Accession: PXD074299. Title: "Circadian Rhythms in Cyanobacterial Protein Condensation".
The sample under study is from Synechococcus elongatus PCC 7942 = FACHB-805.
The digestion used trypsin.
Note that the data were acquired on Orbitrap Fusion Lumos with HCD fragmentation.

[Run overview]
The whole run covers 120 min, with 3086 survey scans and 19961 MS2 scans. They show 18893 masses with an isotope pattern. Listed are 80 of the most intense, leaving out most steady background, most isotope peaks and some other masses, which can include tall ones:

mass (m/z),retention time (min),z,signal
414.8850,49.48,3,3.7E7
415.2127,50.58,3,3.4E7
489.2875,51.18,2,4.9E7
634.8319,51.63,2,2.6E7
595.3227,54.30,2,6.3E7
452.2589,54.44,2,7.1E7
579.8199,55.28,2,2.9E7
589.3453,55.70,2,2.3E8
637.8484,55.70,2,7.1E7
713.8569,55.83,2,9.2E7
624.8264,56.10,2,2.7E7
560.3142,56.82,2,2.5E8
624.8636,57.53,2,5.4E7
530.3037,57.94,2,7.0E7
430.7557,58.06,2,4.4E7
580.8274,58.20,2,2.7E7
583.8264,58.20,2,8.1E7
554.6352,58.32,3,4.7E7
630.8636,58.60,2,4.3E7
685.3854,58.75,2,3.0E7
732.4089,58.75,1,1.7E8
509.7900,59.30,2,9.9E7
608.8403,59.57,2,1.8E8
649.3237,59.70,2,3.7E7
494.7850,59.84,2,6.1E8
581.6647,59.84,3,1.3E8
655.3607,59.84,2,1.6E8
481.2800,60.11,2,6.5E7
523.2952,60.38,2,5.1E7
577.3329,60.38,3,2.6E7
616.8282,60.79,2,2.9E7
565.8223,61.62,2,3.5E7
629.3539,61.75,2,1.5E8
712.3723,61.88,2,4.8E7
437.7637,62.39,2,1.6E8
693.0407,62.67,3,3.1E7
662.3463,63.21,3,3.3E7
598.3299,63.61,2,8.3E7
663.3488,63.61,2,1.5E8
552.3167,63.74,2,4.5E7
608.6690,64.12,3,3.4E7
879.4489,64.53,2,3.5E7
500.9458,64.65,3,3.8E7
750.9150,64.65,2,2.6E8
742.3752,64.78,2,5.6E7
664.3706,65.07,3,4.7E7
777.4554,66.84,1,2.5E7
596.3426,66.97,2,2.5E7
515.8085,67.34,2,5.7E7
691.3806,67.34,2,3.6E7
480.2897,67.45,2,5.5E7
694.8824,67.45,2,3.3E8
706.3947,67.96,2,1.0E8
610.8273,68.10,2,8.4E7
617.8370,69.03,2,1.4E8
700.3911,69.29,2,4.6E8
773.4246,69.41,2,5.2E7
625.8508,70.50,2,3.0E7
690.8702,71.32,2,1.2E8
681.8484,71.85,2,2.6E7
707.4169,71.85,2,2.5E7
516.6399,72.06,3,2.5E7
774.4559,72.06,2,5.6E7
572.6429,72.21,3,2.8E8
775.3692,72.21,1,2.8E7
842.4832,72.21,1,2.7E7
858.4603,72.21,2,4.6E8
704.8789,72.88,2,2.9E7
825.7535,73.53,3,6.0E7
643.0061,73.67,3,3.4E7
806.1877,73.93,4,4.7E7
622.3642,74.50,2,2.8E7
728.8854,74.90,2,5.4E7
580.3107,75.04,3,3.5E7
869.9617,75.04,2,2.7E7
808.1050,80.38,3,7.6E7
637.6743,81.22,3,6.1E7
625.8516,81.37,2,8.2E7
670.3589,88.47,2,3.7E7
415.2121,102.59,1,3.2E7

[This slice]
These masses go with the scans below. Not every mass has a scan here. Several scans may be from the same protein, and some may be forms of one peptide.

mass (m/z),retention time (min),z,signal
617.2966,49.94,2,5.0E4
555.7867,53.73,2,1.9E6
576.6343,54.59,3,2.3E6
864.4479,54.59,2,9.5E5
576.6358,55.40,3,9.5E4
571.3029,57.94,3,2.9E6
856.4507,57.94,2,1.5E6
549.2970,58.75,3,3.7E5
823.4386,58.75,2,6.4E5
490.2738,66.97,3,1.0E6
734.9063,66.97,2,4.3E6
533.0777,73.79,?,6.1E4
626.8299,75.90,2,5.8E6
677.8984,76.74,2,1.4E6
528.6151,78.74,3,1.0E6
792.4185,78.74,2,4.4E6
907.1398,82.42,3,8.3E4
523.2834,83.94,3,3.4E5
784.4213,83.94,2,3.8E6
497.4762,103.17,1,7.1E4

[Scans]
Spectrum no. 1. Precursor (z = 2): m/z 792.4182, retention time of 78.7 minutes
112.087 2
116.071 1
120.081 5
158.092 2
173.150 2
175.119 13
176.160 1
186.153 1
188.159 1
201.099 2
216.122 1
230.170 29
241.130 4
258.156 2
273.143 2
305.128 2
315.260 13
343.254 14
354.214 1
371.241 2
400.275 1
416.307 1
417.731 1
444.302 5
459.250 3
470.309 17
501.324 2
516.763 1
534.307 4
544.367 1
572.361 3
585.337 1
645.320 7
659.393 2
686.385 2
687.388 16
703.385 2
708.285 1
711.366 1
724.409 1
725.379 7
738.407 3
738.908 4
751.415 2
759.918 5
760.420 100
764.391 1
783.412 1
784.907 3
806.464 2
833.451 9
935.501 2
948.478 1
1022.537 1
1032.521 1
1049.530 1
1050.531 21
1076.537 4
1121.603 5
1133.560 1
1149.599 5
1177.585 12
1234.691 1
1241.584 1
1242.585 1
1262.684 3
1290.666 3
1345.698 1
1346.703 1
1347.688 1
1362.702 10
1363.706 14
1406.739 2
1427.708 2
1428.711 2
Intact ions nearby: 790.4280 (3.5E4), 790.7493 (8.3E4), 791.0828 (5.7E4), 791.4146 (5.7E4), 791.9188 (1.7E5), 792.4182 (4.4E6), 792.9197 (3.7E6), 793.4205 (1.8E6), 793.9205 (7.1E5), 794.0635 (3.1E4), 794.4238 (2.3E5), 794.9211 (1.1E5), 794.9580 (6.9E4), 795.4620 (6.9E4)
Explained peaks:
m/z 175.119: y1
m/z 534.307: y4
m/z 1241.584: y11
m/z 343.254: b1
m/z 444.302: b2
m/z 501.324: b3
m/z 572.361: b4
m/z 687.388: b5
m/z 935.501: b7
m/z 1050.531: b8
m/z 1149.599: b9
m/z 1262.684: b10
m/z 158.092: y1-17
m/z 258.156: y2-64
m/z 305.128: y2-17
m/z 371.241: y3-64
m/z 470.309: y4-64
m/z 585.337: y5-64
m/z 686.385: y6-64
m/z 833.451: y7-64
m/z 948.478: y8-64
m/z 1076.537: y10-64
m/z 1177.585: y11-64
m/z 1032.521: b8-18
m/z 315.260: a1
m/z 416.307: a2
m/z 544.367: a4
m/z 659.393: a5
m/z 1022.537: a8
m/z 1121.603: a9
m/z 1234.691: a10
m/z 760.420: parent-64^2+
m/z 783.412: parent-18^2+
m/z 112.087: imm. R-17
m/z 120.081: imm. F
m/z 230.170: whole tag
m/z 1242.585: y11 iso1
Best match: [TMT6plex]-ITGADFTDVLM[Oxidation]R [99%]
From: Pentapeptide repeat (Synpcc7942_0313, Q31RH4)

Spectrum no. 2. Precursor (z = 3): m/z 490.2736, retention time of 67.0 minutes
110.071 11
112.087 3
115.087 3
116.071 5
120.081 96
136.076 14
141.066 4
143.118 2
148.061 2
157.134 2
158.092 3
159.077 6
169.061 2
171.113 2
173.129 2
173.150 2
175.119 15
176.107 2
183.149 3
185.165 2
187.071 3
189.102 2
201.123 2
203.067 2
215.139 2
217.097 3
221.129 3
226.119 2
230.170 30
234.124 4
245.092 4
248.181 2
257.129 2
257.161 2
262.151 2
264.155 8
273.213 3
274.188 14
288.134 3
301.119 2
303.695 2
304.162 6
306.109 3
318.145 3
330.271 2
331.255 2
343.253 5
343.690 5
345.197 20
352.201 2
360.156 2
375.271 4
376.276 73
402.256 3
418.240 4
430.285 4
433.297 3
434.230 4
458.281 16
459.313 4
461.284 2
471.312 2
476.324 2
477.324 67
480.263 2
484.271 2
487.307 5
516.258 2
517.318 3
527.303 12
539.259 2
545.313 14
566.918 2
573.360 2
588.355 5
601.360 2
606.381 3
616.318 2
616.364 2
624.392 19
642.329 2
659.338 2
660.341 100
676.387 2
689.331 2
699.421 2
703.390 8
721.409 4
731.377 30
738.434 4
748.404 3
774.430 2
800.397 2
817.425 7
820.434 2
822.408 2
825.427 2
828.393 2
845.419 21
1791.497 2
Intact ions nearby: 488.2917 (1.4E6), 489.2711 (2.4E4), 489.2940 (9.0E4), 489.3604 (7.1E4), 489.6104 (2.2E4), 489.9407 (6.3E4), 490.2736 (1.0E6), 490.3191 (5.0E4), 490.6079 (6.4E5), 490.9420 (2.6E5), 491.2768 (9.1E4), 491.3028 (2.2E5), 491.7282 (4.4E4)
Explained peaks:
m/z 376.276: y1
m/z 477.324: y2
m/z 624.392: y3
m/z 738.434: y4
m/z 345.197: b1
m/z 458.281: b2
m/z 545.313: b3
m/z 660.341: b4
m/z 731.377: b5
m/z 845.419: b6
m/z 459.313: y2-18
m/z 606.381: y3-18
m/z 303.695: y3-18^2+
m/z 721.409: y4-17
m/z 527.303: b3-18
m/z 642.329: b4-18
m/z 828.393: b6-17
m/z 430.285: a2
m/z 517.318: a3
m/z 703.390: a5
m/z 817.425: a6
m/z 484.271: parent-18^3+
m/z 159.077: int. DA-28
m/z 173.129: int. LS-28
m/z 187.071: int. DA
m/z 201.123: int. LS
m/z 203.067: int. SD
m/z 301.119: int. DAN
m/z 120.081: imm. F
m/z 230.170: whole tag
Best match: [TMT6plex]-DLSDANFTK[TMT6plex] [99%]
From: Pentapeptide repeat (Synpcc7942_0313, Q31RH4)

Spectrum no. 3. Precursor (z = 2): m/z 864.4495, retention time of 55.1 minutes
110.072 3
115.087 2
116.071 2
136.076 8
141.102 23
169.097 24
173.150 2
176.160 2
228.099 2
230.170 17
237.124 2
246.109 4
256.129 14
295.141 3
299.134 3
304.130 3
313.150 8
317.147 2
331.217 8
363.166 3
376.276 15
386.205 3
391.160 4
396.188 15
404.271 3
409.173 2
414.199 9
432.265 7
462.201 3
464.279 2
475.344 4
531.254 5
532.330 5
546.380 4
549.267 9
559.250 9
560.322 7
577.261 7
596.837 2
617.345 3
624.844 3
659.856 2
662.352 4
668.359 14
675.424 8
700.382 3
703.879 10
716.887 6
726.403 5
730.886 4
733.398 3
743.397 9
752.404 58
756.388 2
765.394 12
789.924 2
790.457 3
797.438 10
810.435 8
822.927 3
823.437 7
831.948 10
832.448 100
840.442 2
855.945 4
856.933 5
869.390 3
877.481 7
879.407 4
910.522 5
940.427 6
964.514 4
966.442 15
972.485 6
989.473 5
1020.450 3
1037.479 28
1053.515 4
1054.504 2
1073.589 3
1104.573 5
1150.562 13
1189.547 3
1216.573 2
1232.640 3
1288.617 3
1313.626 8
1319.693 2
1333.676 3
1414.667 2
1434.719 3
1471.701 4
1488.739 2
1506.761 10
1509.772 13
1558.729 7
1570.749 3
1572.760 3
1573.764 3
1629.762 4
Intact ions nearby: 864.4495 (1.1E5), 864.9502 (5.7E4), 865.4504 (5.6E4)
Explained peaks:
m/z 376.276: y1
m/z 475.344: y2
m/z 546.380: y3
m/z 675.424: y4
m/z 790.457: y5
m/z 877.481: y6
m/z 964.514: y7
m/z 331.217: b1
m/z 432.265: b2
m/z 560.322: b3
m/z 617.345: b4
m/z 1104.573: y9-64
m/z 1150.562: y9-18
m/z 1232.640: y10-64
m/z 1333.676: y11-64
m/z 700.382: b5-64
m/z 989.473: b8-64
m/z 1189.547: b10-64
m/z 1288.617: b11-64
m/z 404.271: a2
m/z 532.330: a3
m/z 832.448: parent-64^2+
m/z 230.170: whole tag
Best match: [TMT6plex]-TTQGM[Oxidation]SSDEAVK[TMT6plex] [90%]
From: Carboxyl-terminal-processing protease (Synpcc7942_0712, Q31QC5)

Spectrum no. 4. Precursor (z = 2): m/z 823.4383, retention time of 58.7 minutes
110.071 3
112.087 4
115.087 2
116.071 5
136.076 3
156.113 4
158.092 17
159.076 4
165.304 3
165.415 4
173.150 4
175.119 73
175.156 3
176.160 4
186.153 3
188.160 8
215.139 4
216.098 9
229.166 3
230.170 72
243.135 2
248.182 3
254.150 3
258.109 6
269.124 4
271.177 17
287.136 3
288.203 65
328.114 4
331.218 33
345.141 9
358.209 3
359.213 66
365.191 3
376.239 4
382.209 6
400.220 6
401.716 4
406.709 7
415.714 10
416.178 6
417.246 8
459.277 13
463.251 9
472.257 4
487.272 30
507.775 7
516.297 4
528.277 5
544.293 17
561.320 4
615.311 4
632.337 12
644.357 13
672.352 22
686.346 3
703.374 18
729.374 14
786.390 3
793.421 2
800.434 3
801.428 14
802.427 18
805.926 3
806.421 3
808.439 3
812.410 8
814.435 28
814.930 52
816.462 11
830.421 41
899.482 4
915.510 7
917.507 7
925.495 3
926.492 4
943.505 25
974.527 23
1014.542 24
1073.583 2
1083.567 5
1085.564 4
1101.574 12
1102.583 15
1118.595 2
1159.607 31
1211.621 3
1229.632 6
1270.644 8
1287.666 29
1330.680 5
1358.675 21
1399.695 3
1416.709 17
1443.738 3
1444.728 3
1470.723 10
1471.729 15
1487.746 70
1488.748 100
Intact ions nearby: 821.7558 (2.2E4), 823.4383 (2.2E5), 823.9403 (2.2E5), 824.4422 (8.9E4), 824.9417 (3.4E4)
Explained peaks:
m/z 175.119: y1
m/z 288.203: y2
m/z 417.246: y3
m/z 632.337: y5
m/z 703.374: y6
m/z 816.462: y7
m/z 917.507: y8
m/z 974.527: y9
m/z 1102.583: y10
m/z 1159.607: y11
m/z 1287.666: y12
m/z 359.213: b1
m/z 487.272: b2
m/z 544.293: b3
m/z 672.352: b4
m/z 729.374: b5
m/z 830.421: b6
m/z 943.505: b7
m/z 1014.542: b8
m/z 1101.574: b9
m/z 1229.632: b10
m/z 1358.675: b11
m/z 158.092: y1-17
m/z 271.177: y2-17
m/z 400.220: y3-17
m/z 528.277: y4-17
m/z 615.311: y5-17
m/z 686.346: y6-17
m/z 1085.564: y10-17
m/z 1270.644: y12-17
m/z 812.410: b6-18
m/z 925.495: b7-18
m/z 1083.567: b9-18
m/z 1211.621: b10-18
m/z 331.218: a1
m/z 459.277: a2
m/z 516.297: a3
m/z 644.357: a4
m/z 802.427: a6
m/z 915.510: a7
m/z 1073.583: a9
m/z 1330.680: a11
m/z 814.435: parent-18^2+
m/z 814.930: parent-17^2+
m/z 159.076: int. GT
m/z 215.139: int. TI
m/z 216.098: int. SQ
m/z 243.135: int. EL
m/z 258.109: int. QE
m/z 269.124: int. QGT-18
m/z 287.136: int. QGT
m/z 345.141: int. SQE
m/z 416.178: int. ASQE
m/z 112.087: imm. R-17
m/z 230.170: whole tag
m/z 926.492: b7-18 iso1
Best match: [TMT6plex]-EQGQGTIASQELR [99%]
From: Magnesium transporter MgtE (Synpcc7942_1269, Q31NS0)

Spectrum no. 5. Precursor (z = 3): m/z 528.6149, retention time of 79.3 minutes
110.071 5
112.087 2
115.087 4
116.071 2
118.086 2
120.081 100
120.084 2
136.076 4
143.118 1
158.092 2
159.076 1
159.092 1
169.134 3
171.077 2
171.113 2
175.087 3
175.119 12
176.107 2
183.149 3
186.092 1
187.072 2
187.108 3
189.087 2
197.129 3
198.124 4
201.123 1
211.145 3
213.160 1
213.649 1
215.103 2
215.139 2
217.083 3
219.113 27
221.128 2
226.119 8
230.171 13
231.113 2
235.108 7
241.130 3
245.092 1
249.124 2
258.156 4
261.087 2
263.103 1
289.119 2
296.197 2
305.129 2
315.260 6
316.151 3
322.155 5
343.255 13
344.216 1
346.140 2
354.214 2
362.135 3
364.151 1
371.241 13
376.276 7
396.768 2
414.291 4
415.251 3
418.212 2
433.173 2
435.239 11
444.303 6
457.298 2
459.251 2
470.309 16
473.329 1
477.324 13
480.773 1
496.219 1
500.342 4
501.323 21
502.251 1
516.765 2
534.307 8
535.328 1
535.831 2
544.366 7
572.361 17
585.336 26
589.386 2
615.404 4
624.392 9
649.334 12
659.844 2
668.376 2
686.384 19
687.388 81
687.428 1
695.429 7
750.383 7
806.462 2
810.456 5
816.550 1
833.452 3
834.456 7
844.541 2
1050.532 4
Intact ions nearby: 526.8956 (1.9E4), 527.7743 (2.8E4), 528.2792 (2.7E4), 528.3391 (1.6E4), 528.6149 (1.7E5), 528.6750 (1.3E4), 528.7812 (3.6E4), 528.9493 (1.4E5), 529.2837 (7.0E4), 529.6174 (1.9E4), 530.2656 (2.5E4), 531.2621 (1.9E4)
The same neutral mass as scan 1, at another charge. Shared peaks include that scan's b1, b2, b3, b4, b5, b8, y1 and y4.
Explained peaks:
m/z 175.119: y1
m/z 322.155: y2
m/z 435.239: y3
m/z 534.307: y4
m/z 649.334: y5
m/z 750.383: y6
m/z 343.255: b1
m/z 444.303: b2
m/z 501.323: b3
m/z 572.361: b4
m/z 687.388: b5
m/z 834.456: b6
m/z 1050.532: b8
m/z 158.092: y1-17
m/z 258.156: y2-64
m/z 305.129: y2-17
m/z 371.241: y3-64
m/z 418.212: y3-17
m/z 470.309: y4-64
m/z 585.336: y5-64
m/z 686.384: y6-64
m/z 833.452: y7-64
m/z 315.260: a1
m/z 473.329: a3
m/z 544.366: a4
m/z 806.462: a6
m/z 159.076: int. TG
m/z 187.072: int. AD
m/z 187.108: int. DV-28
m/z 189.087: int. TD-28
m/z 213.160: int. VL
m/z 215.103: int. DV
m/z 217.083: int. TD
m/z 221.128: int. FT-28
m/z 231.113: int. FT-18
m/z 235.108: int. DF-28
m/z 249.124: int. FT
m/z 263.103: int. DF
m/z 316.151: int. TDV
m/z 346.140: int. DFT-18
m/z 364.151: int. DFT
m/z 112.087: imm. R-17
m/z 120.081: imm. F
m/z 230.171: whole tag
Best match: [TMT6plex]-ITGADFTDVLM[Oxidation]R [99%]
From: Pentapeptide repeat (Synpcc7942_0313, Q31RH4)

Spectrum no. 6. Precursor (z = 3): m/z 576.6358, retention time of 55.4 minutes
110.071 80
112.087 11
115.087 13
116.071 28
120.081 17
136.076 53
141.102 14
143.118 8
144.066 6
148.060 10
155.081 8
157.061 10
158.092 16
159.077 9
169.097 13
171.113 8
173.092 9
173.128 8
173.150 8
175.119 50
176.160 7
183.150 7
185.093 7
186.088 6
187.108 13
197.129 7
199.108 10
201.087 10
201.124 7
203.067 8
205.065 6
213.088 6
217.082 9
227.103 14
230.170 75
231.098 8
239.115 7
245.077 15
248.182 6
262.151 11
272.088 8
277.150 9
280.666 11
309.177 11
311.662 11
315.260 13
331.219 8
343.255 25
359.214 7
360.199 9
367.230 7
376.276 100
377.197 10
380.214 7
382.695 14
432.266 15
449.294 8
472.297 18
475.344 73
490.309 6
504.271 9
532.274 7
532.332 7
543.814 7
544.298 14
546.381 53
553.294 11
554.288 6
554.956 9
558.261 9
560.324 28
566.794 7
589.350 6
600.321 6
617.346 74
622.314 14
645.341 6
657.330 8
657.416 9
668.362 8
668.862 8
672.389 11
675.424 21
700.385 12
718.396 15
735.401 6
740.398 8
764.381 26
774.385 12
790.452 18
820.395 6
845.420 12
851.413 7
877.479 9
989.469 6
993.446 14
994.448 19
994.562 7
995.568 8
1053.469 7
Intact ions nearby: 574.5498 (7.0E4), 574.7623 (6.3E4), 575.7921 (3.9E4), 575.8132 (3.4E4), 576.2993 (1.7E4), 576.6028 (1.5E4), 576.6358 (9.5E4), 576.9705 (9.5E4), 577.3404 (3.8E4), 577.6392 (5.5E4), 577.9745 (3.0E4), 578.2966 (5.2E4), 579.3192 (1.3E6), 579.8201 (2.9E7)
Same neutral mass as scan 3, at another charge and at about the same time. Recurring here: scan 3's b3, b4, y1, y2, y3, y4, y5 and y6.
Explained peaks:
m/z 376.276: y1
m/z 475.344: y2
m/z 546.381: y3
m/z 675.424: y4
m/z 790.452: y5
m/z 877.479: y6
m/z 331.219: b1
m/z 432.266: b2
m/z 560.324: b3
m/z 617.346: b4
m/z 764.381: b5
m/z 851.413: b6
m/z 1053.469: b8
m/z 657.416: y4-18
m/z 600.321: b4-17
m/z 700.385: b5-64
m/z 989.469: b8-64
m/z 532.332: a3
m/z 589.350: a4
m/z 230.170: whole tag
Best match: [TMT6plex]-TTQGM[Oxidation]SSDEAVK[TMT6plex] [99%]
From: Carboxyl-terminal-processing protease (Synpcc7942_0712, Q31QC5)

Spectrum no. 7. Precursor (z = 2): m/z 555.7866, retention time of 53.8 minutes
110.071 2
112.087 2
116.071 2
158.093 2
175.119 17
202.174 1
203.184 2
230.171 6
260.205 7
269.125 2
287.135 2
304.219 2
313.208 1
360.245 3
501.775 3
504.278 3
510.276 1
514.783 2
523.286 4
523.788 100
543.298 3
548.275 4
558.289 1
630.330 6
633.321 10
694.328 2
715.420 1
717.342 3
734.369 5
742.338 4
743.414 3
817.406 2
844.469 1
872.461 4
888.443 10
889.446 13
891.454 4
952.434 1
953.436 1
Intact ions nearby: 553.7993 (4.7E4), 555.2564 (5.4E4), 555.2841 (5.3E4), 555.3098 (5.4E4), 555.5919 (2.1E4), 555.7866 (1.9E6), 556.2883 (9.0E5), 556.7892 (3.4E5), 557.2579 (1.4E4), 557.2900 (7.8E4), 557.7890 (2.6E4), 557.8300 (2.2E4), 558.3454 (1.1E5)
Explained peaks:
m/z 175.119: y1
m/z 504.278: y4
m/z 633.321: y5
m/z 734.369: y6
m/z 694.328: b4
m/z 158.093: y1-17
m/z 287.135: y2-17
m/z 717.342: y6-17
m/z 543.298: b3-64
m/z 630.330: b4-64
m/z 743.414: b5-64
m/z 872.461: b6-64
m/z 523.788: parent-64^2+
m/z 112.087: imm. R-17
m/z 230.171: whole tag
Best match: [TMT6plex]-M[Oxidation]TESLER [99%]
From: Uncharacterized protein (Synpcc7942_1890, Q31LZ9)

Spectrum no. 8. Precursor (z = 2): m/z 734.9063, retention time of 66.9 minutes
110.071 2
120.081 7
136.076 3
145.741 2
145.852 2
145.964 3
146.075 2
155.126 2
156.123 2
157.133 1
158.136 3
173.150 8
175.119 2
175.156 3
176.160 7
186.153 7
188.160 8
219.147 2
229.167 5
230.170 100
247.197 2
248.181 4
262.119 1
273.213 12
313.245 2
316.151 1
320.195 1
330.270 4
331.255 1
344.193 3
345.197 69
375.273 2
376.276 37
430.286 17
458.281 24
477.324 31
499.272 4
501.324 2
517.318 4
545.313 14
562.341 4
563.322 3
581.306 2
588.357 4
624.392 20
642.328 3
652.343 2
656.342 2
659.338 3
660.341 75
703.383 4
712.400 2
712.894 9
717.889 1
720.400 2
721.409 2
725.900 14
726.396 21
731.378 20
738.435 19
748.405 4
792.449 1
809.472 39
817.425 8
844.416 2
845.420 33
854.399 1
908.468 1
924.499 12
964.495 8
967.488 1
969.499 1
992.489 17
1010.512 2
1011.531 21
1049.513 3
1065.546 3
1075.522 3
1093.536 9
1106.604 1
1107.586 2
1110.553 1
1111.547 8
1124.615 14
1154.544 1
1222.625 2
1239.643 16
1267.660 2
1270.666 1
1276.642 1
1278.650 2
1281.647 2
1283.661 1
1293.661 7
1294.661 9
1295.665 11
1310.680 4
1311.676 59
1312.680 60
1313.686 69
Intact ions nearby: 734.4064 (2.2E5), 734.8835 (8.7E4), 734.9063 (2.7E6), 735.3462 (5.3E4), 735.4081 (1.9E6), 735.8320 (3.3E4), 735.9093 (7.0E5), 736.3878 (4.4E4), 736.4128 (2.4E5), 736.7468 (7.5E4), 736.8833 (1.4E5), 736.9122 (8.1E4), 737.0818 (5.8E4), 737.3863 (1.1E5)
The same neutral mass as scan 2, in a different charge state and at about the same time. The peaks in common include that scan's b3, b4, b5, b6, y1, y2, y3 and y4.
Explained peaks:
m/z 376.276: y1
m/z 477.324: y2
m/z 624.392: y3
m/z 738.435: y4
m/z 809.472: y5
m/z 924.499: y6
m/z 1011.531: y7
m/z 1124.615: y8
m/z 345.197: b1
m/z 458.281: b2
m/z 545.313: b3
m/z 660.341: b4
m/z 731.378: b5
m/z 845.420: b6
m/z 992.489: b7
m/z 1093.536: b8
m/z 721.409: y4-17
m/z 792.449: y5-17
m/z 1106.604: y8-18
m/z 1107.586: y8-17
m/z 642.328: b4-18
m/z 1075.522: b8-18
m/z 430.286: a2
m/z 517.318: a3
m/z 703.383: a5
m/z 817.425: a6
m/z 964.495: a7
m/z 1065.546: a8
m/z 725.900: parent-18^2+
m/z 726.396: parent-17^2+
m/z 262.119: int. NF
m/z 316.151: int. LSD
m/z 120.081: imm. F
m/z 230.170: whole tag
Best match: [TMT6plex]-DLSDANFTK[TMT6plex] [99%]
From: Pentapeptide repeat (Synpcc7942_0313, Q31RH4)

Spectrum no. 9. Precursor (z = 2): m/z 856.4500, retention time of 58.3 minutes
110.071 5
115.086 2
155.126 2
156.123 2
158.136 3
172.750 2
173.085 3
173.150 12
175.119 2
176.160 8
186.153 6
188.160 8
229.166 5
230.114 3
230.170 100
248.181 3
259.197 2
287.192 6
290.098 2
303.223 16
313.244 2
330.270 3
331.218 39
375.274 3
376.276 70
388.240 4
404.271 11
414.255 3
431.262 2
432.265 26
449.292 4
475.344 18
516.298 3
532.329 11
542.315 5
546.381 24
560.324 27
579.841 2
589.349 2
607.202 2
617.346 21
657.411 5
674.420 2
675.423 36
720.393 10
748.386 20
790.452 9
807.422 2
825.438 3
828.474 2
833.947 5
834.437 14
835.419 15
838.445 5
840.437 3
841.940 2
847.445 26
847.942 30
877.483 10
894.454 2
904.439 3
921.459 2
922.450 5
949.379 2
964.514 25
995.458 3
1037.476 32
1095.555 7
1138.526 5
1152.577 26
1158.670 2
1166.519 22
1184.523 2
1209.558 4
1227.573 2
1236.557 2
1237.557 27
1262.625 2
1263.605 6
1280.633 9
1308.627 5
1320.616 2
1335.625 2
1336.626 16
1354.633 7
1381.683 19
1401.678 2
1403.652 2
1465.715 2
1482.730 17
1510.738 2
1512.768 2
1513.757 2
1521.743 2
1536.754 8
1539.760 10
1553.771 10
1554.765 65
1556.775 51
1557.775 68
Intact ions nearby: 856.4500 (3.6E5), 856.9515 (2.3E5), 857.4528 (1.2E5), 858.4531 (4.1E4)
Compared with scan 3, this peptide measures about 16.00 Da lighter. Shared peaks include scan 3's b4, y1, y2, y3, y4, y5, y6 and y7.
Explained peaks:
m/z 376.276: y1
m/z 475.344: y2
m/z 546.381: y3
m/z 675.423: y4
m/z 790.452: y5
m/z 877.483: y6
m/z 964.514: y7
m/z 1095.555: y8
m/z 1152.577: y9
m/z 1280.633: y10
m/z 1381.683: y11
m/z 331.218: b1
m/z 432.265: b2
m/z 560.324: b3
m/z 617.346: b4
m/z 748.386: b5
m/z 835.419: b6
m/z 922.450: b7
m/z 1037.476: b8
m/z 1166.519: b9
m/z 1237.557: b10
m/z 1336.626: b11
m/z 657.411: y4-18
m/z 1262.625: y10-18
m/z 1263.605: y10-17
m/z 414.255: b2-18
m/z 542.315: b3-18
m/z 904.439: b7-18
m/z 303.223: a1
m/z 404.271: a2
m/z 532.329: a3
m/z 589.349: a4
m/z 720.393: a5
m/z 807.422: a6
m/z 894.454: a7
m/z 1138.526: a9
m/z 1209.558: a10
m/z 1308.627: a11
m/z 847.445: parent-18^2+
m/z 847.942: parent-17^2+
m/z 230.114: int. TQ
m/z 290.098: int. SSD
m/z 230.170: whole tag
Best match: [TMT6plex]-TTQGMSSDEAVK[TMT6plex] [99%]
From: Carboxyl-terminal-processing protease (Synpcc7942_0712, Q31QC5)

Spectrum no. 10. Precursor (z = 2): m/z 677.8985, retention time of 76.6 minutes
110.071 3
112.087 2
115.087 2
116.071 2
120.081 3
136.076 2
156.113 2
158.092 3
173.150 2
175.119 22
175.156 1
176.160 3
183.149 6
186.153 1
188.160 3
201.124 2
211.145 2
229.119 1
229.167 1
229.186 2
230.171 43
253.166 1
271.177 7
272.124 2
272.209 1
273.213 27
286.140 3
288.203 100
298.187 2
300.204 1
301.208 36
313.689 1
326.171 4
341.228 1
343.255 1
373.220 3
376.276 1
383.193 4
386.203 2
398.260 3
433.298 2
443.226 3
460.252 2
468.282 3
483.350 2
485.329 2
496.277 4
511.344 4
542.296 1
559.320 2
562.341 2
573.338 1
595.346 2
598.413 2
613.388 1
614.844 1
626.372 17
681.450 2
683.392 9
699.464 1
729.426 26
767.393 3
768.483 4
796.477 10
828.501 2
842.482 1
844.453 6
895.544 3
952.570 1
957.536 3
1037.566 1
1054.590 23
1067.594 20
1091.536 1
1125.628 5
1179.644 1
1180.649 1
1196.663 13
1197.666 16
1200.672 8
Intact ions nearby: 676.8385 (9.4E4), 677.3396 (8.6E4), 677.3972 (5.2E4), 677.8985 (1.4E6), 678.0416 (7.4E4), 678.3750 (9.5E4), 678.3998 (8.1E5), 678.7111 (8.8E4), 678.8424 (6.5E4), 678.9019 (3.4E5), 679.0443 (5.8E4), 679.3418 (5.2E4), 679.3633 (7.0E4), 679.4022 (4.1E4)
Explained peaks:
m/z 175.119: y1
m/z 288.203: y2
m/z 460.252: y4
m/z 559.320: y5
m/z 729.426: y7
m/z 844.453: y8
m/z 957.536: y9
m/z 1054.590: y10
m/z 301.208: b1
m/z 398.260: b2
m/z 511.344: b3
m/z 626.372: b4
m/z 683.392: b5
m/z 796.477: b6
m/z 895.544: b7
m/z 952.570: b8
m/z 1067.594: b9
m/z 158.092: y1-17
m/z 271.177: y2-17
m/z 386.203: y3-17
m/z 443.226: y4-17
m/z 542.296: y5-17
m/z 1037.566: y10-17
m/z 273.213: a1
m/z 483.350: a3
m/z 768.483: a6
m/z 183.149: int. PI-28
m/z 201.124: int. IN[Deamidated]-28
m/z 211.145: int. PI
m/z 229.119: int. IN[Deamidated]
m/z 272.124: int. VGD
m/z 286.140: int. IN[Deamidated]G
m/z 326.171: int. PIN[Deamidated]
m/z 383.193: int. PIN[Deamidated]G
m/z 496.277: int. PIN[Deamidated]GL
m/z 595.346: int. PIN[Deamidated]GLV
m/z 112.087: imm. R-17
m/z 230.171: whole tag
Best match: [TMT6plex]-APIN[Deamidated]GLVGDIR [99%]
From: Secretion protein HlyD (Synpcc7942_2368, Q31KM1)

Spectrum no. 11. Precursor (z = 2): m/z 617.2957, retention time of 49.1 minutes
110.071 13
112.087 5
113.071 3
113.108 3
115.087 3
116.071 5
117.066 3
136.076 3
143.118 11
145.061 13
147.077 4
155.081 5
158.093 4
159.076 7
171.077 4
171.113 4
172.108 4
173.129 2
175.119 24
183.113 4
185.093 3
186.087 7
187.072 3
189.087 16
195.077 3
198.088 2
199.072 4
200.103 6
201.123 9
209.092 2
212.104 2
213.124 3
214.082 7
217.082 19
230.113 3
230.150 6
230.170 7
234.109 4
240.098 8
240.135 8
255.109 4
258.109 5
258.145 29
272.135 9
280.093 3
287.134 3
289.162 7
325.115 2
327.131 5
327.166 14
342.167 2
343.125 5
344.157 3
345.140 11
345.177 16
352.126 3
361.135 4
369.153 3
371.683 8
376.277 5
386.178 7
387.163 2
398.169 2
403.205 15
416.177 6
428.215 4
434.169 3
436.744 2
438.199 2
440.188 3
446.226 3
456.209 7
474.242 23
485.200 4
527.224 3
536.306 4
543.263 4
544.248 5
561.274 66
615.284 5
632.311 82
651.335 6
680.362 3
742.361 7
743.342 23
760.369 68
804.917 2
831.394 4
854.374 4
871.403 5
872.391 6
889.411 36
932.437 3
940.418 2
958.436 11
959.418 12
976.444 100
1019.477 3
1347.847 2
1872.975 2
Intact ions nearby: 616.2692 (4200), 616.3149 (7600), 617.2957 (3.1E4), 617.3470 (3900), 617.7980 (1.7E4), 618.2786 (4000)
Explained peaks:
m/z 175.119: y1
m/z 289.162: y2
m/z 403.205: y3
m/z 474.242: y4
m/z 561.274: y5
m/z 632.311: y6
m/z 889.411: y8
m/z 976.444: y9
m/z 145.061: b2
m/z 258.145: b3
m/z 345.177: b4
m/z 158.093: y1-17
m/z 272.135: y2-17
m/z 386.178: y3-17
m/z 543.263: y5-18
m/z 544.248: y5-17
m/z 615.284: y6-17
m/z 371.683: y7-18^2+
m/z 871.403: y8-18
m/z 872.391: y8-17
m/z 958.436: y9-18
m/z 959.418: y9-17
m/z 240.135: b3-18
m/z 327.166: b4-18
m/z 456.209: b5-18
m/z 117.066: a2
m/z 230.150: a3
m/z 143.118: int. GI-28
m/z 159.076: int. AS
m/z 171.113: int. GI
m/z 172.108: int. QA-28
m/z 173.129: int. IS-28
m/z 183.113: int. IS-18
m/z 186.087: int. AN
m/z 189.087: int. SE-28
m/z 199.072: int. SE-18
m/z 200.103: int. QA
m/z 201.123: int. IS
m/z 212.104: int. ASA-18
m/z 217.082: int. SE
m/z 230.113: int. ASA
m/z 240.098: int. EQ-18
m/z 258.109: int. EQ
m/z 287.134: int. QAS
m/z 327.131: int. SEQ-18
m/z 344.157: int. ASAN
m/z 345.140: int. SEQ
m/z 387.163: int. SANN
m/z 416.177: int. SEQA
m/z 112.087: imm. R-17
Best match: SGISEQASANNR [99%]
From: Carboxyl-terminal-processing protease (Synpcc7942_0712, Q31QC5)

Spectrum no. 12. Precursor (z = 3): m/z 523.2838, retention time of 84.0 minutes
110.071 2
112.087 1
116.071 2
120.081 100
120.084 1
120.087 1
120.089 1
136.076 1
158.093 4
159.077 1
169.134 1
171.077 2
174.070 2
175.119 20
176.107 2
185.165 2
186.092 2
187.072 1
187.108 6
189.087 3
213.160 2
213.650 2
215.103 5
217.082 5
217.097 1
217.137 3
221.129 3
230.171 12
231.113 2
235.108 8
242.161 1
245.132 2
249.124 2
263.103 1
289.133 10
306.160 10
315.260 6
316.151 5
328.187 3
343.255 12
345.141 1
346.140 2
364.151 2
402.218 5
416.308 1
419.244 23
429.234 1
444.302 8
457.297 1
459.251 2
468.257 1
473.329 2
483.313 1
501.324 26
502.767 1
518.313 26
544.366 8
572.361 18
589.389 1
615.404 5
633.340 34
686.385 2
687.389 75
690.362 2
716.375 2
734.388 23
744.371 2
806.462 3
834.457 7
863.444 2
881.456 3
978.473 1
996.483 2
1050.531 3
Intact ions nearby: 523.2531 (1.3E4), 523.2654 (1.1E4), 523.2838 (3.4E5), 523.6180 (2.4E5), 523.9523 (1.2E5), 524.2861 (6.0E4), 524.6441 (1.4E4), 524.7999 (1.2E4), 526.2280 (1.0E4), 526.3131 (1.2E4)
Compared with scan 1, the neutral mass is about 15.99 Da lighter. The peaks in common include that scan's b1, b2, b3, b4, b5, b8 and y1. Shifted by that mass: that scan's y4 to 518.313.
Explained peaks:
m/z 175.119: y1
m/z 306.160: y2
m/z 419.244: y3
m/z 518.313: y4
m/z 633.340: y5
m/z 734.388: y6
m/z 881.456: y7
m/z 996.483: y8
m/z 343.255: b1
m/z 444.302: b2
m/z 501.324: b3
m/z 572.361: b4
m/z 687.389: b5
m/z 834.457: b6
m/z 1050.531: b8
m/z 158.093: y1-17
m/z 289.133: y2-17
m/z 402.218: y3-17
m/z 716.375: y6-18
m/z 863.444: y7-18
m/z 978.473: y8-18
m/z 483.313: b3-18
m/z 315.260: a1
m/z 416.308: a2
m/z 473.329: a3
m/z 544.366: a4
m/z 806.462: a6
m/z 159.077: int. TG
m/z 185.165: int. VL-28
m/z 187.072: int. AD
m/z 187.108: int. DV-28
m/z 189.087: int. TD-28
m/z 213.160: int. VL
m/z 215.103: int. DV
m/z 217.082: int. TD
m/z 217.137: int. LM-28
m/z 221.129: int. FT-28
m/z 231.113: int. FT-18
m/z 235.108: int. DF-28
m/z 245.132: int. LM
m/z 249.124: int. FT
m/z 263.103: int. DF
m/z 316.151: int. TDV
m/z 328.187: int. DVL
m/z 345.141: int. TGAD
m/z 346.140: int. DFT-18
m/z 364.151: int. DFT
m/z 429.234: int. TDVL
m/z 112.087: imm. R-17
m/z 120.081: imm. F
m/z 230.171: whole tag
Best match: [TMT6plex]-ITGADFTDVLMR [99%]
From: Pentapeptide repeat (Synpcc7942_0313, Q31RH4)

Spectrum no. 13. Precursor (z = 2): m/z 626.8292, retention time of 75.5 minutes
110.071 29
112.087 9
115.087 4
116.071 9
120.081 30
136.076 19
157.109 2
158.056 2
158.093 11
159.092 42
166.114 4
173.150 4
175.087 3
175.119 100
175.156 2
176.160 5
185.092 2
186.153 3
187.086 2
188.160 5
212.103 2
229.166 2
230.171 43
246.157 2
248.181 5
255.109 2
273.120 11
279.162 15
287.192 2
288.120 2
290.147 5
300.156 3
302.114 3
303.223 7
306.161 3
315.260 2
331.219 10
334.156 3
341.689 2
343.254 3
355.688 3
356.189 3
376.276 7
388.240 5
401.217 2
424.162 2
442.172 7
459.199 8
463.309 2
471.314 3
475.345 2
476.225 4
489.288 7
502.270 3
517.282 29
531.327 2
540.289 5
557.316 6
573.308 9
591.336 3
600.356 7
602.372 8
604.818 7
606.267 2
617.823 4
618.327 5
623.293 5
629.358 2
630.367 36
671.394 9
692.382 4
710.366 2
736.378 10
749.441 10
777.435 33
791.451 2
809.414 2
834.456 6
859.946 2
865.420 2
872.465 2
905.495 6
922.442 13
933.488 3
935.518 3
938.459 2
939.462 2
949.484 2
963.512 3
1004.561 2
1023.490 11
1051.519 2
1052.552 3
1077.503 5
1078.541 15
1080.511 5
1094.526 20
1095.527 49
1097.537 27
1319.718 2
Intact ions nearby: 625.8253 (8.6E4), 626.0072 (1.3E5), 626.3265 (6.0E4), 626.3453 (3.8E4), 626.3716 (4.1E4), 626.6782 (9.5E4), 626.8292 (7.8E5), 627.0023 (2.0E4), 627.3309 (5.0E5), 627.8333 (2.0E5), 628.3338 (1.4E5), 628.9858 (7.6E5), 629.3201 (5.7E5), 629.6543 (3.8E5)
Explained peaks:
m/z 175.119: y1
m/z 290.147: y2
m/z 476.225: y3
m/z 623.293: y4
m/z 736.378: y5
m/z 865.420: y6
m/z 922.442: y7
m/z 331.219: b1
m/z 388.240: b2
m/z 517.282: b3
m/z 630.367: b4
m/z 777.435: b5
m/z 963.512: b6
m/z 1078.541: b7
m/z 157.109: y1-18
m/z 158.093: y1-17
m/z 273.120: y2-17
m/z 459.199: y3-17
m/z 606.267: y4-17
m/z 303.223: a1
m/z 489.288: a3
m/z 602.372: a4
m/z 749.441: a5
m/z 935.518: a6
m/z 617.823: parent-18^2+
m/z 300.156: int. GEL
m/z 302.114: int. WD
m/z 306.161: int. FW-28
m/z 334.156: int. FW
m/z 112.087: imm. R-17
m/z 120.081: imm. F
m/z 159.092: imm. W
m/z 230.171: whole tag
m/z 618.327: parent-18^2+ iso1
Best match: [TMT6plex]-TGELFWDR [99%]
From: Diguanylate cyclase/phosphodiesterase with PAS/PAC sensor(S) (Synpcc7942_1859, Q31M30)

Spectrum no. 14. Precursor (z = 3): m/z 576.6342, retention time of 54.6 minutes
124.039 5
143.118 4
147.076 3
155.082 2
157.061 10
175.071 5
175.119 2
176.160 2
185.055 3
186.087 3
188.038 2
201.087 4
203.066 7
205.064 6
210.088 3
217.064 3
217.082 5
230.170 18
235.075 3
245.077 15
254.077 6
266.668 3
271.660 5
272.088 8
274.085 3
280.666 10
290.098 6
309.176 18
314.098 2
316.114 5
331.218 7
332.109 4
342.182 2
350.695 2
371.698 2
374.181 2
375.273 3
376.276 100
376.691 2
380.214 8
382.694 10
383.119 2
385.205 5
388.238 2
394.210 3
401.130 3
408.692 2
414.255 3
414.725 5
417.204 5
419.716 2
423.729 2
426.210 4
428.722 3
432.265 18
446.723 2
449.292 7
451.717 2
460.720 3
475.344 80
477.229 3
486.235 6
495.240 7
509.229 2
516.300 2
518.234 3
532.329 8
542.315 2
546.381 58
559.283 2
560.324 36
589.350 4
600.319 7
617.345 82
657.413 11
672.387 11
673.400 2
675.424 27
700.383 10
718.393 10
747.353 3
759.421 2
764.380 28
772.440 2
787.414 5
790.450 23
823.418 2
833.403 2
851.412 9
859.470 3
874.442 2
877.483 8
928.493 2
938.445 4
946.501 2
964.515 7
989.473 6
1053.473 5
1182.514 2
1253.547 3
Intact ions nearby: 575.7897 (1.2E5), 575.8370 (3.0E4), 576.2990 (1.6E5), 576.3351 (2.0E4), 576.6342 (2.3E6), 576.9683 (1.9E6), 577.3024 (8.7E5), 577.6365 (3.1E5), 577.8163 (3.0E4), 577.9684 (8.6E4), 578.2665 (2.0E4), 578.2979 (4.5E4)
The same neutral mass as scan 3, at another charge. The peaks in common include that scan's b4, y1, y2, y3, y4, y5, y6 and y7.
Explained peaks:
m/z 376.276: y1
m/z 475.344: y2
m/z 546.381: y3
m/z 675.424: y4
m/z 790.450: y5
m/z 877.483: y6
m/z 964.515: y7
m/z 331.218: b1
m/z 432.265: b2
m/z 560.324: b3
m/z 617.345: b4
m/z 764.380: b5
m/z 851.412: b6
m/z 938.445: b7
m/z 1053.473: b8
m/z 1182.514: b9
m/z 1253.547: b10
m/z 657.413: y4-18
m/z 772.440: y5-18
m/z 859.470: y6-18
m/z 946.501: y7-18
m/z 414.255: b2-18
m/z 542.315: b3-18
m/z 600.319: b4-17
m/z 700.383: b5-64
m/z 747.353: b5-17
m/z 787.414: b6-64
m/z 833.403: b6-18
m/z 874.442: b7-64
m/z 989.473: b8-64
m/z 532.329: a3
m/z 589.350: a4
m/z 823.418: a6
m/z 147.076: int. SS-28
m/z 157.061: int. SS-18
m/z 175.071: int. SS
m/z 185.055: int. SD-18
m/z 186.087: int. QG
m/z 201.087: int. EA
m/z 203.066: int. SD
m/z 205.064: int. GM[Oxidation]
m/z 217.064: int. M[Oxidation]S-18
m/z 217.082: int. DE-28
m/z 235.075: int. M[Oxidation]S
m/z 245.077: int. DE
m/z 272.088: int. SSD-18
m/z 290.098: int. SSD
m/z 314.098: int. SDE-18
m/z 316.114: int. DEA
m/z 332.109: int. SDE
m/z 230.170: whole tag
Best match: [TMT6plex]-TTQGM[Oxidation]SSDEAVK[TMT6plex] [99%]
From: Carboxyl-terminal-processing protease (Synpcc7942_0712, Q31QC5)

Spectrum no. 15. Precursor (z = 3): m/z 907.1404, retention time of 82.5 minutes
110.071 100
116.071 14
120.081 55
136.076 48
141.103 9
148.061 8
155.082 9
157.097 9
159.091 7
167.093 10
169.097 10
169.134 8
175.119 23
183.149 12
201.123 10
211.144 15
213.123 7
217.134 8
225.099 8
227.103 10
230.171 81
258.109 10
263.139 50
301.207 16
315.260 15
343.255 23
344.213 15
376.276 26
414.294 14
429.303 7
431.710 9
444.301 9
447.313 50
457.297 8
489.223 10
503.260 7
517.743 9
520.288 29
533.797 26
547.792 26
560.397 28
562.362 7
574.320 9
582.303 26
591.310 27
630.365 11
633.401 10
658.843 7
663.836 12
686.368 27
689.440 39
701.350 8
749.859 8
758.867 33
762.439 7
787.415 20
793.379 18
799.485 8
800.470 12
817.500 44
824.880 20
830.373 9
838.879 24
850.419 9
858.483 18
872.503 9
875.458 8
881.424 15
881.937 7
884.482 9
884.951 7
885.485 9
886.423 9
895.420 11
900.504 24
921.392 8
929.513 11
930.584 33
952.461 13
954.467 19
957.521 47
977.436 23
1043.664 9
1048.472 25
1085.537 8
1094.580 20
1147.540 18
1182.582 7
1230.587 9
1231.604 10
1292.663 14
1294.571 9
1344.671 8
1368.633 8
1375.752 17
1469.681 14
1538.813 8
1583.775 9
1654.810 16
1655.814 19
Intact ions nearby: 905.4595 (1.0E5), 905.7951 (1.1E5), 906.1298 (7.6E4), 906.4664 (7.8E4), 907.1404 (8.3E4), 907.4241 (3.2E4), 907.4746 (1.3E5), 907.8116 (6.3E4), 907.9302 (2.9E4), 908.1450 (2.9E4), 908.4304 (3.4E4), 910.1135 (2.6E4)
Explained peaks:
m/z 376.276: y1
m/z 447.313: y2
m/z 560.397: y3
m/z 689.440: y4
m/z 817.500: y5
m/z 930.584: y6
m/z 1043.664: y7
m/z 1375.752: y10
m/z 1538.813: y11
m/z 344.213: b1
m/z 457.297: b2
m/z 686.368: b4
m/z 787.415: b5
m/z 900.504: b6
m/z 957.521: b7
m/z 1094.580: b8
m/z 547.792: b8^2+
m/z 591.310: b9^2+
m/z 1344.671: b10
m/z 701.350: b11^2+
m/z 758.867: b12^2+
m/z 838.879: b13^2+
m/z 895.420: b14^2+
m/z 799.485: y5-18
m/z 800.470: y5-17
m/z 582.303: b9-18^2+
m/z 663.836: b10-18^2+
m/z 749.859: b12-18^2+
m/z 830.373: b13-17^2+
m/z 886.423: b14-18^2+
m/z 429.303: a2
m/z 872.503: a6
m/z 929.513: a7
m/z 225.099: int. HS
m/z 258.109: int. QE
m/z 110.071: imm. H
m/z 136.076: imm. Y
m/z 230.171: whole tag
Best match: [TMT6plex]-NINDTLGHSYGDC[Carbamidomethyl]LLQEIAK[TMT6plex] [99%]
From: Diguanylate cyclase/phosphodiesterase with PAS/PAC sensor(S) (Synpcc7942_1859, Q31M30)

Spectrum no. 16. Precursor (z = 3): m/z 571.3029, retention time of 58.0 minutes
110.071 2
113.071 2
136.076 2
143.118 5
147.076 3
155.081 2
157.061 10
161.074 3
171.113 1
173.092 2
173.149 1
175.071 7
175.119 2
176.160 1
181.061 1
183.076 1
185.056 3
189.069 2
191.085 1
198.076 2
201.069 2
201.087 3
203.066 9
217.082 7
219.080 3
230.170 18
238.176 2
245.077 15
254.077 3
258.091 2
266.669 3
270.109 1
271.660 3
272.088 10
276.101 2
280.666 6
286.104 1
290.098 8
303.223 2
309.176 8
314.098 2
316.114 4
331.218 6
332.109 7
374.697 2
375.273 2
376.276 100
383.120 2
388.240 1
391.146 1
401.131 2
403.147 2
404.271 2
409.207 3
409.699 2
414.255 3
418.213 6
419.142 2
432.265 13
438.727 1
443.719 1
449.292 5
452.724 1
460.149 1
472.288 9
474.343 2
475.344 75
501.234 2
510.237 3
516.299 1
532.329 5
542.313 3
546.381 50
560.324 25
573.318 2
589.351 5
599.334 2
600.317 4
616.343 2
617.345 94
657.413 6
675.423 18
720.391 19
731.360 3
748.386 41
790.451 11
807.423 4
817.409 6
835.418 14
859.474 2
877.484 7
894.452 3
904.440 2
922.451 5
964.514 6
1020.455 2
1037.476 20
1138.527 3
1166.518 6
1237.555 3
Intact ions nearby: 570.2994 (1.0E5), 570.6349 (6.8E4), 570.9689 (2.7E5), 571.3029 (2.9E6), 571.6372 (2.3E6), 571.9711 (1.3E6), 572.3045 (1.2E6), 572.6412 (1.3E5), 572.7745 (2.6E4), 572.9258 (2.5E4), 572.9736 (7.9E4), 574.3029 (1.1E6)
The same neutral mass as scan 9, in a different charge state and at about the same time. Shared peaks include scan 9's b10, y1, y2, y3, y4, y5, y6 and y7.
Explained peaks:
m/z 376.276: y1
m/z 475.344: y2
m/z 238.176: y2^2+
m/z 546.381: y3
m/z 675.423: y4
m/z 790.451: y5
m/z 877.484: y6
m/z 964.514: y7
m/z 331.218: b1
m/z 432.265: b2
m/z 560.324: b3
m/z 617.345: b4
m/z 748.386: b5
m/z 835.418: b6
m/z 922.451: b7
m/z 1037.476: b8
m/z 1166.518: b9
m/z 1237.555: b10
m/z 657.413: y4-18
m/z 859.474: y6-18
m/z 414.255: b2-18
m/z 542.313: b3-18
m/z 599.334: b4-18
m/z 600.317: b4-17
m/z 731.360: b5-17
m/z 817.409: b6-18
m/z 904.440: b7-18
m/z 1020.455: b8-17
m/z 303.223: a1
m/z 404.271: a2
m/z 532.329: a3
m/z 589.351: a4
m/z 720.391: a5
m/z 807.423: a6
m/z 894.452: a7
m/z 1138.527: a9
m/z 143.118: int. AV-28
m/z 147.076: int. SS-28
m/z 157.061: int. SS-18
m/z 161.074: int. GM-28
m/z 171.113: int. AV
m/z 173.092: int. EA-28
m/z 175.071: int. SS
m/z 183.076: int. EA-18
m/z 185.056: int. SD-18
m/z 189.069: int. GM
m/z 191.085: int. MS-28
m/z 201.069: int. MS-18
m/z 201.087: int. EA
m/z 203.066: int. SD
m/z 217.082: int. DE-28
m/z 219.080: int. MS
m/z 245.077: int. DE
m/z 258.091: int. GMS-18
m/z 272.088: int. SSD-18
m/z 276.101: int. GMS
m/z 290.098: int. SSD
m/z 314.098: int. SDE-18
m/z 316.114: int. DEA
m/z 332.109: int. SDE
m/z 403.147: int. SDEA
m/z 419.142: int. SSDE
m/z 230.170: whole tag
Best match: [TMT6plex]-TTQGMSSDEAVK[TMT6plex] [99%]
From: Carboxyl-terminal-processing protease (Synpcc7942_0712, Q31QC5)

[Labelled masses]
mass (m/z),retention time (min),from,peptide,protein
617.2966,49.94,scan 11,SGISEQASANNR,Carboxyl-terminal-processing protease (Q31QC5)
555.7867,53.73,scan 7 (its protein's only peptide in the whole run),[TMT6plex]-M[Oxidation]TESLER,Uncharacterized protein (Q31LZ9) (rests on one peptide)
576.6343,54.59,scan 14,[TMT6plex]-TTQGM[Oxidation]SSDEAVK[TMT6plex],Carboxyl-terminal-processing protease (Q31QC5)
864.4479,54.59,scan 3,[TMT6plex]-TTQGM[Oxidation]SSDEAVK[TMT6plex],Carboxyl-terminal-processing protease (Q31QC5)
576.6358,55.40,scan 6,[TMT6plex]-TTQGM[Oxidation]SSDEAVK[TMT6plex],Carboxyl-terminal-processing protease (Q31QC5)
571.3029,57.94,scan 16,[TMT6plex]-TTQGMSSDEAVK[TMT6plex],Carboxyl-terminal-processing protease (Q31QC5)
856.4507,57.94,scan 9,[TMT6plex]-TTQGMSSDEAVK[TMT6plex],Carboxyl-terminal-processing protease (Q31QC5)
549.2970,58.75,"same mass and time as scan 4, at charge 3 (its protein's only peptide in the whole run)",[TMT6plex]-EQGQGTIASQELR,Magnesium transporter MgtE (Q31NS0) (rests on one peptide)
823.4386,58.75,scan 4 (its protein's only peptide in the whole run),[TMT6plex]-EQGQGTIASQELR,Magnesium transporter MgtE (Q31NS0) (rests on one peptide)
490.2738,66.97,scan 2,[TMT6plex]-DLSDANFTK[TMT6plex],Pentapeptide repeat (Q31RH4)
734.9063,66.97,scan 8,[TMT6plex]-DLSDANFTK[TMT6plex],Pentapeptide repeat (Q31RH4)
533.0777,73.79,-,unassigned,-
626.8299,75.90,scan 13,[TMT6plex]-TGELFWDR,Diguanylate cyclase/phosphodiesterase with PAS/PAC sensor(S) (Q31M30)
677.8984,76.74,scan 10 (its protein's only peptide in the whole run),[TMT6plex]-APIN[Deamidated]GLVGDIR,Secretion protein HlyD (Q31KM1) (rests on one peptide)
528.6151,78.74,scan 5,[TMT6plex]-ITGADFTDVLM[Oxidation]R,Pentapeptide repeat (Q31RH4)
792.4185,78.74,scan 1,[TMT6plex]-ITGADFTDVLM[Oxidation]R,Pentapeptide repeat (Q31RH4)
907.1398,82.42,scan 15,[TMT6plex]-NINDTLGHSYGDC[Carbamidomethyl]LLQEIAK[TMT6plex],Diguanylate cyclase/phosphodiesterase with PAS/PAC sensor(S) (Q31M30)
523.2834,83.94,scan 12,[TMT6plex]-ITGADFTDVLMR,Pentapeptide repeat (Q31RH4)
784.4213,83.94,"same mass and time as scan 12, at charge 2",[TMT6plex]-ITGADFTDVLMR,Pentapeptide repeat (Q31RH4)
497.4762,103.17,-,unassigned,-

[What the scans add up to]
- Scans 1, 2, 5, 8 and 12: 2 peptides of Pentapeptide repeat (Synpcc7942_0313, Q31RH4). These scans cover residues 54-62 and 130-141 of its 170 residues.
- Scans 3, 6, 9, 11, 14 and 16: 2 peptides of Carboxyl-terminal-processing protease (Synpcc7942_0712, Q31QC5). These scans cover residues 165-176 and 289-300 of its 425 residues.
- Scans 13 and 15: 2 peptides of Diguanylate cyclase/phosphodiesterase with PAS/PAC sensor(S) (Synpcc7942_1859, Q31M30). These scans cover residues 441-448 and 529-548 of its 917 residues.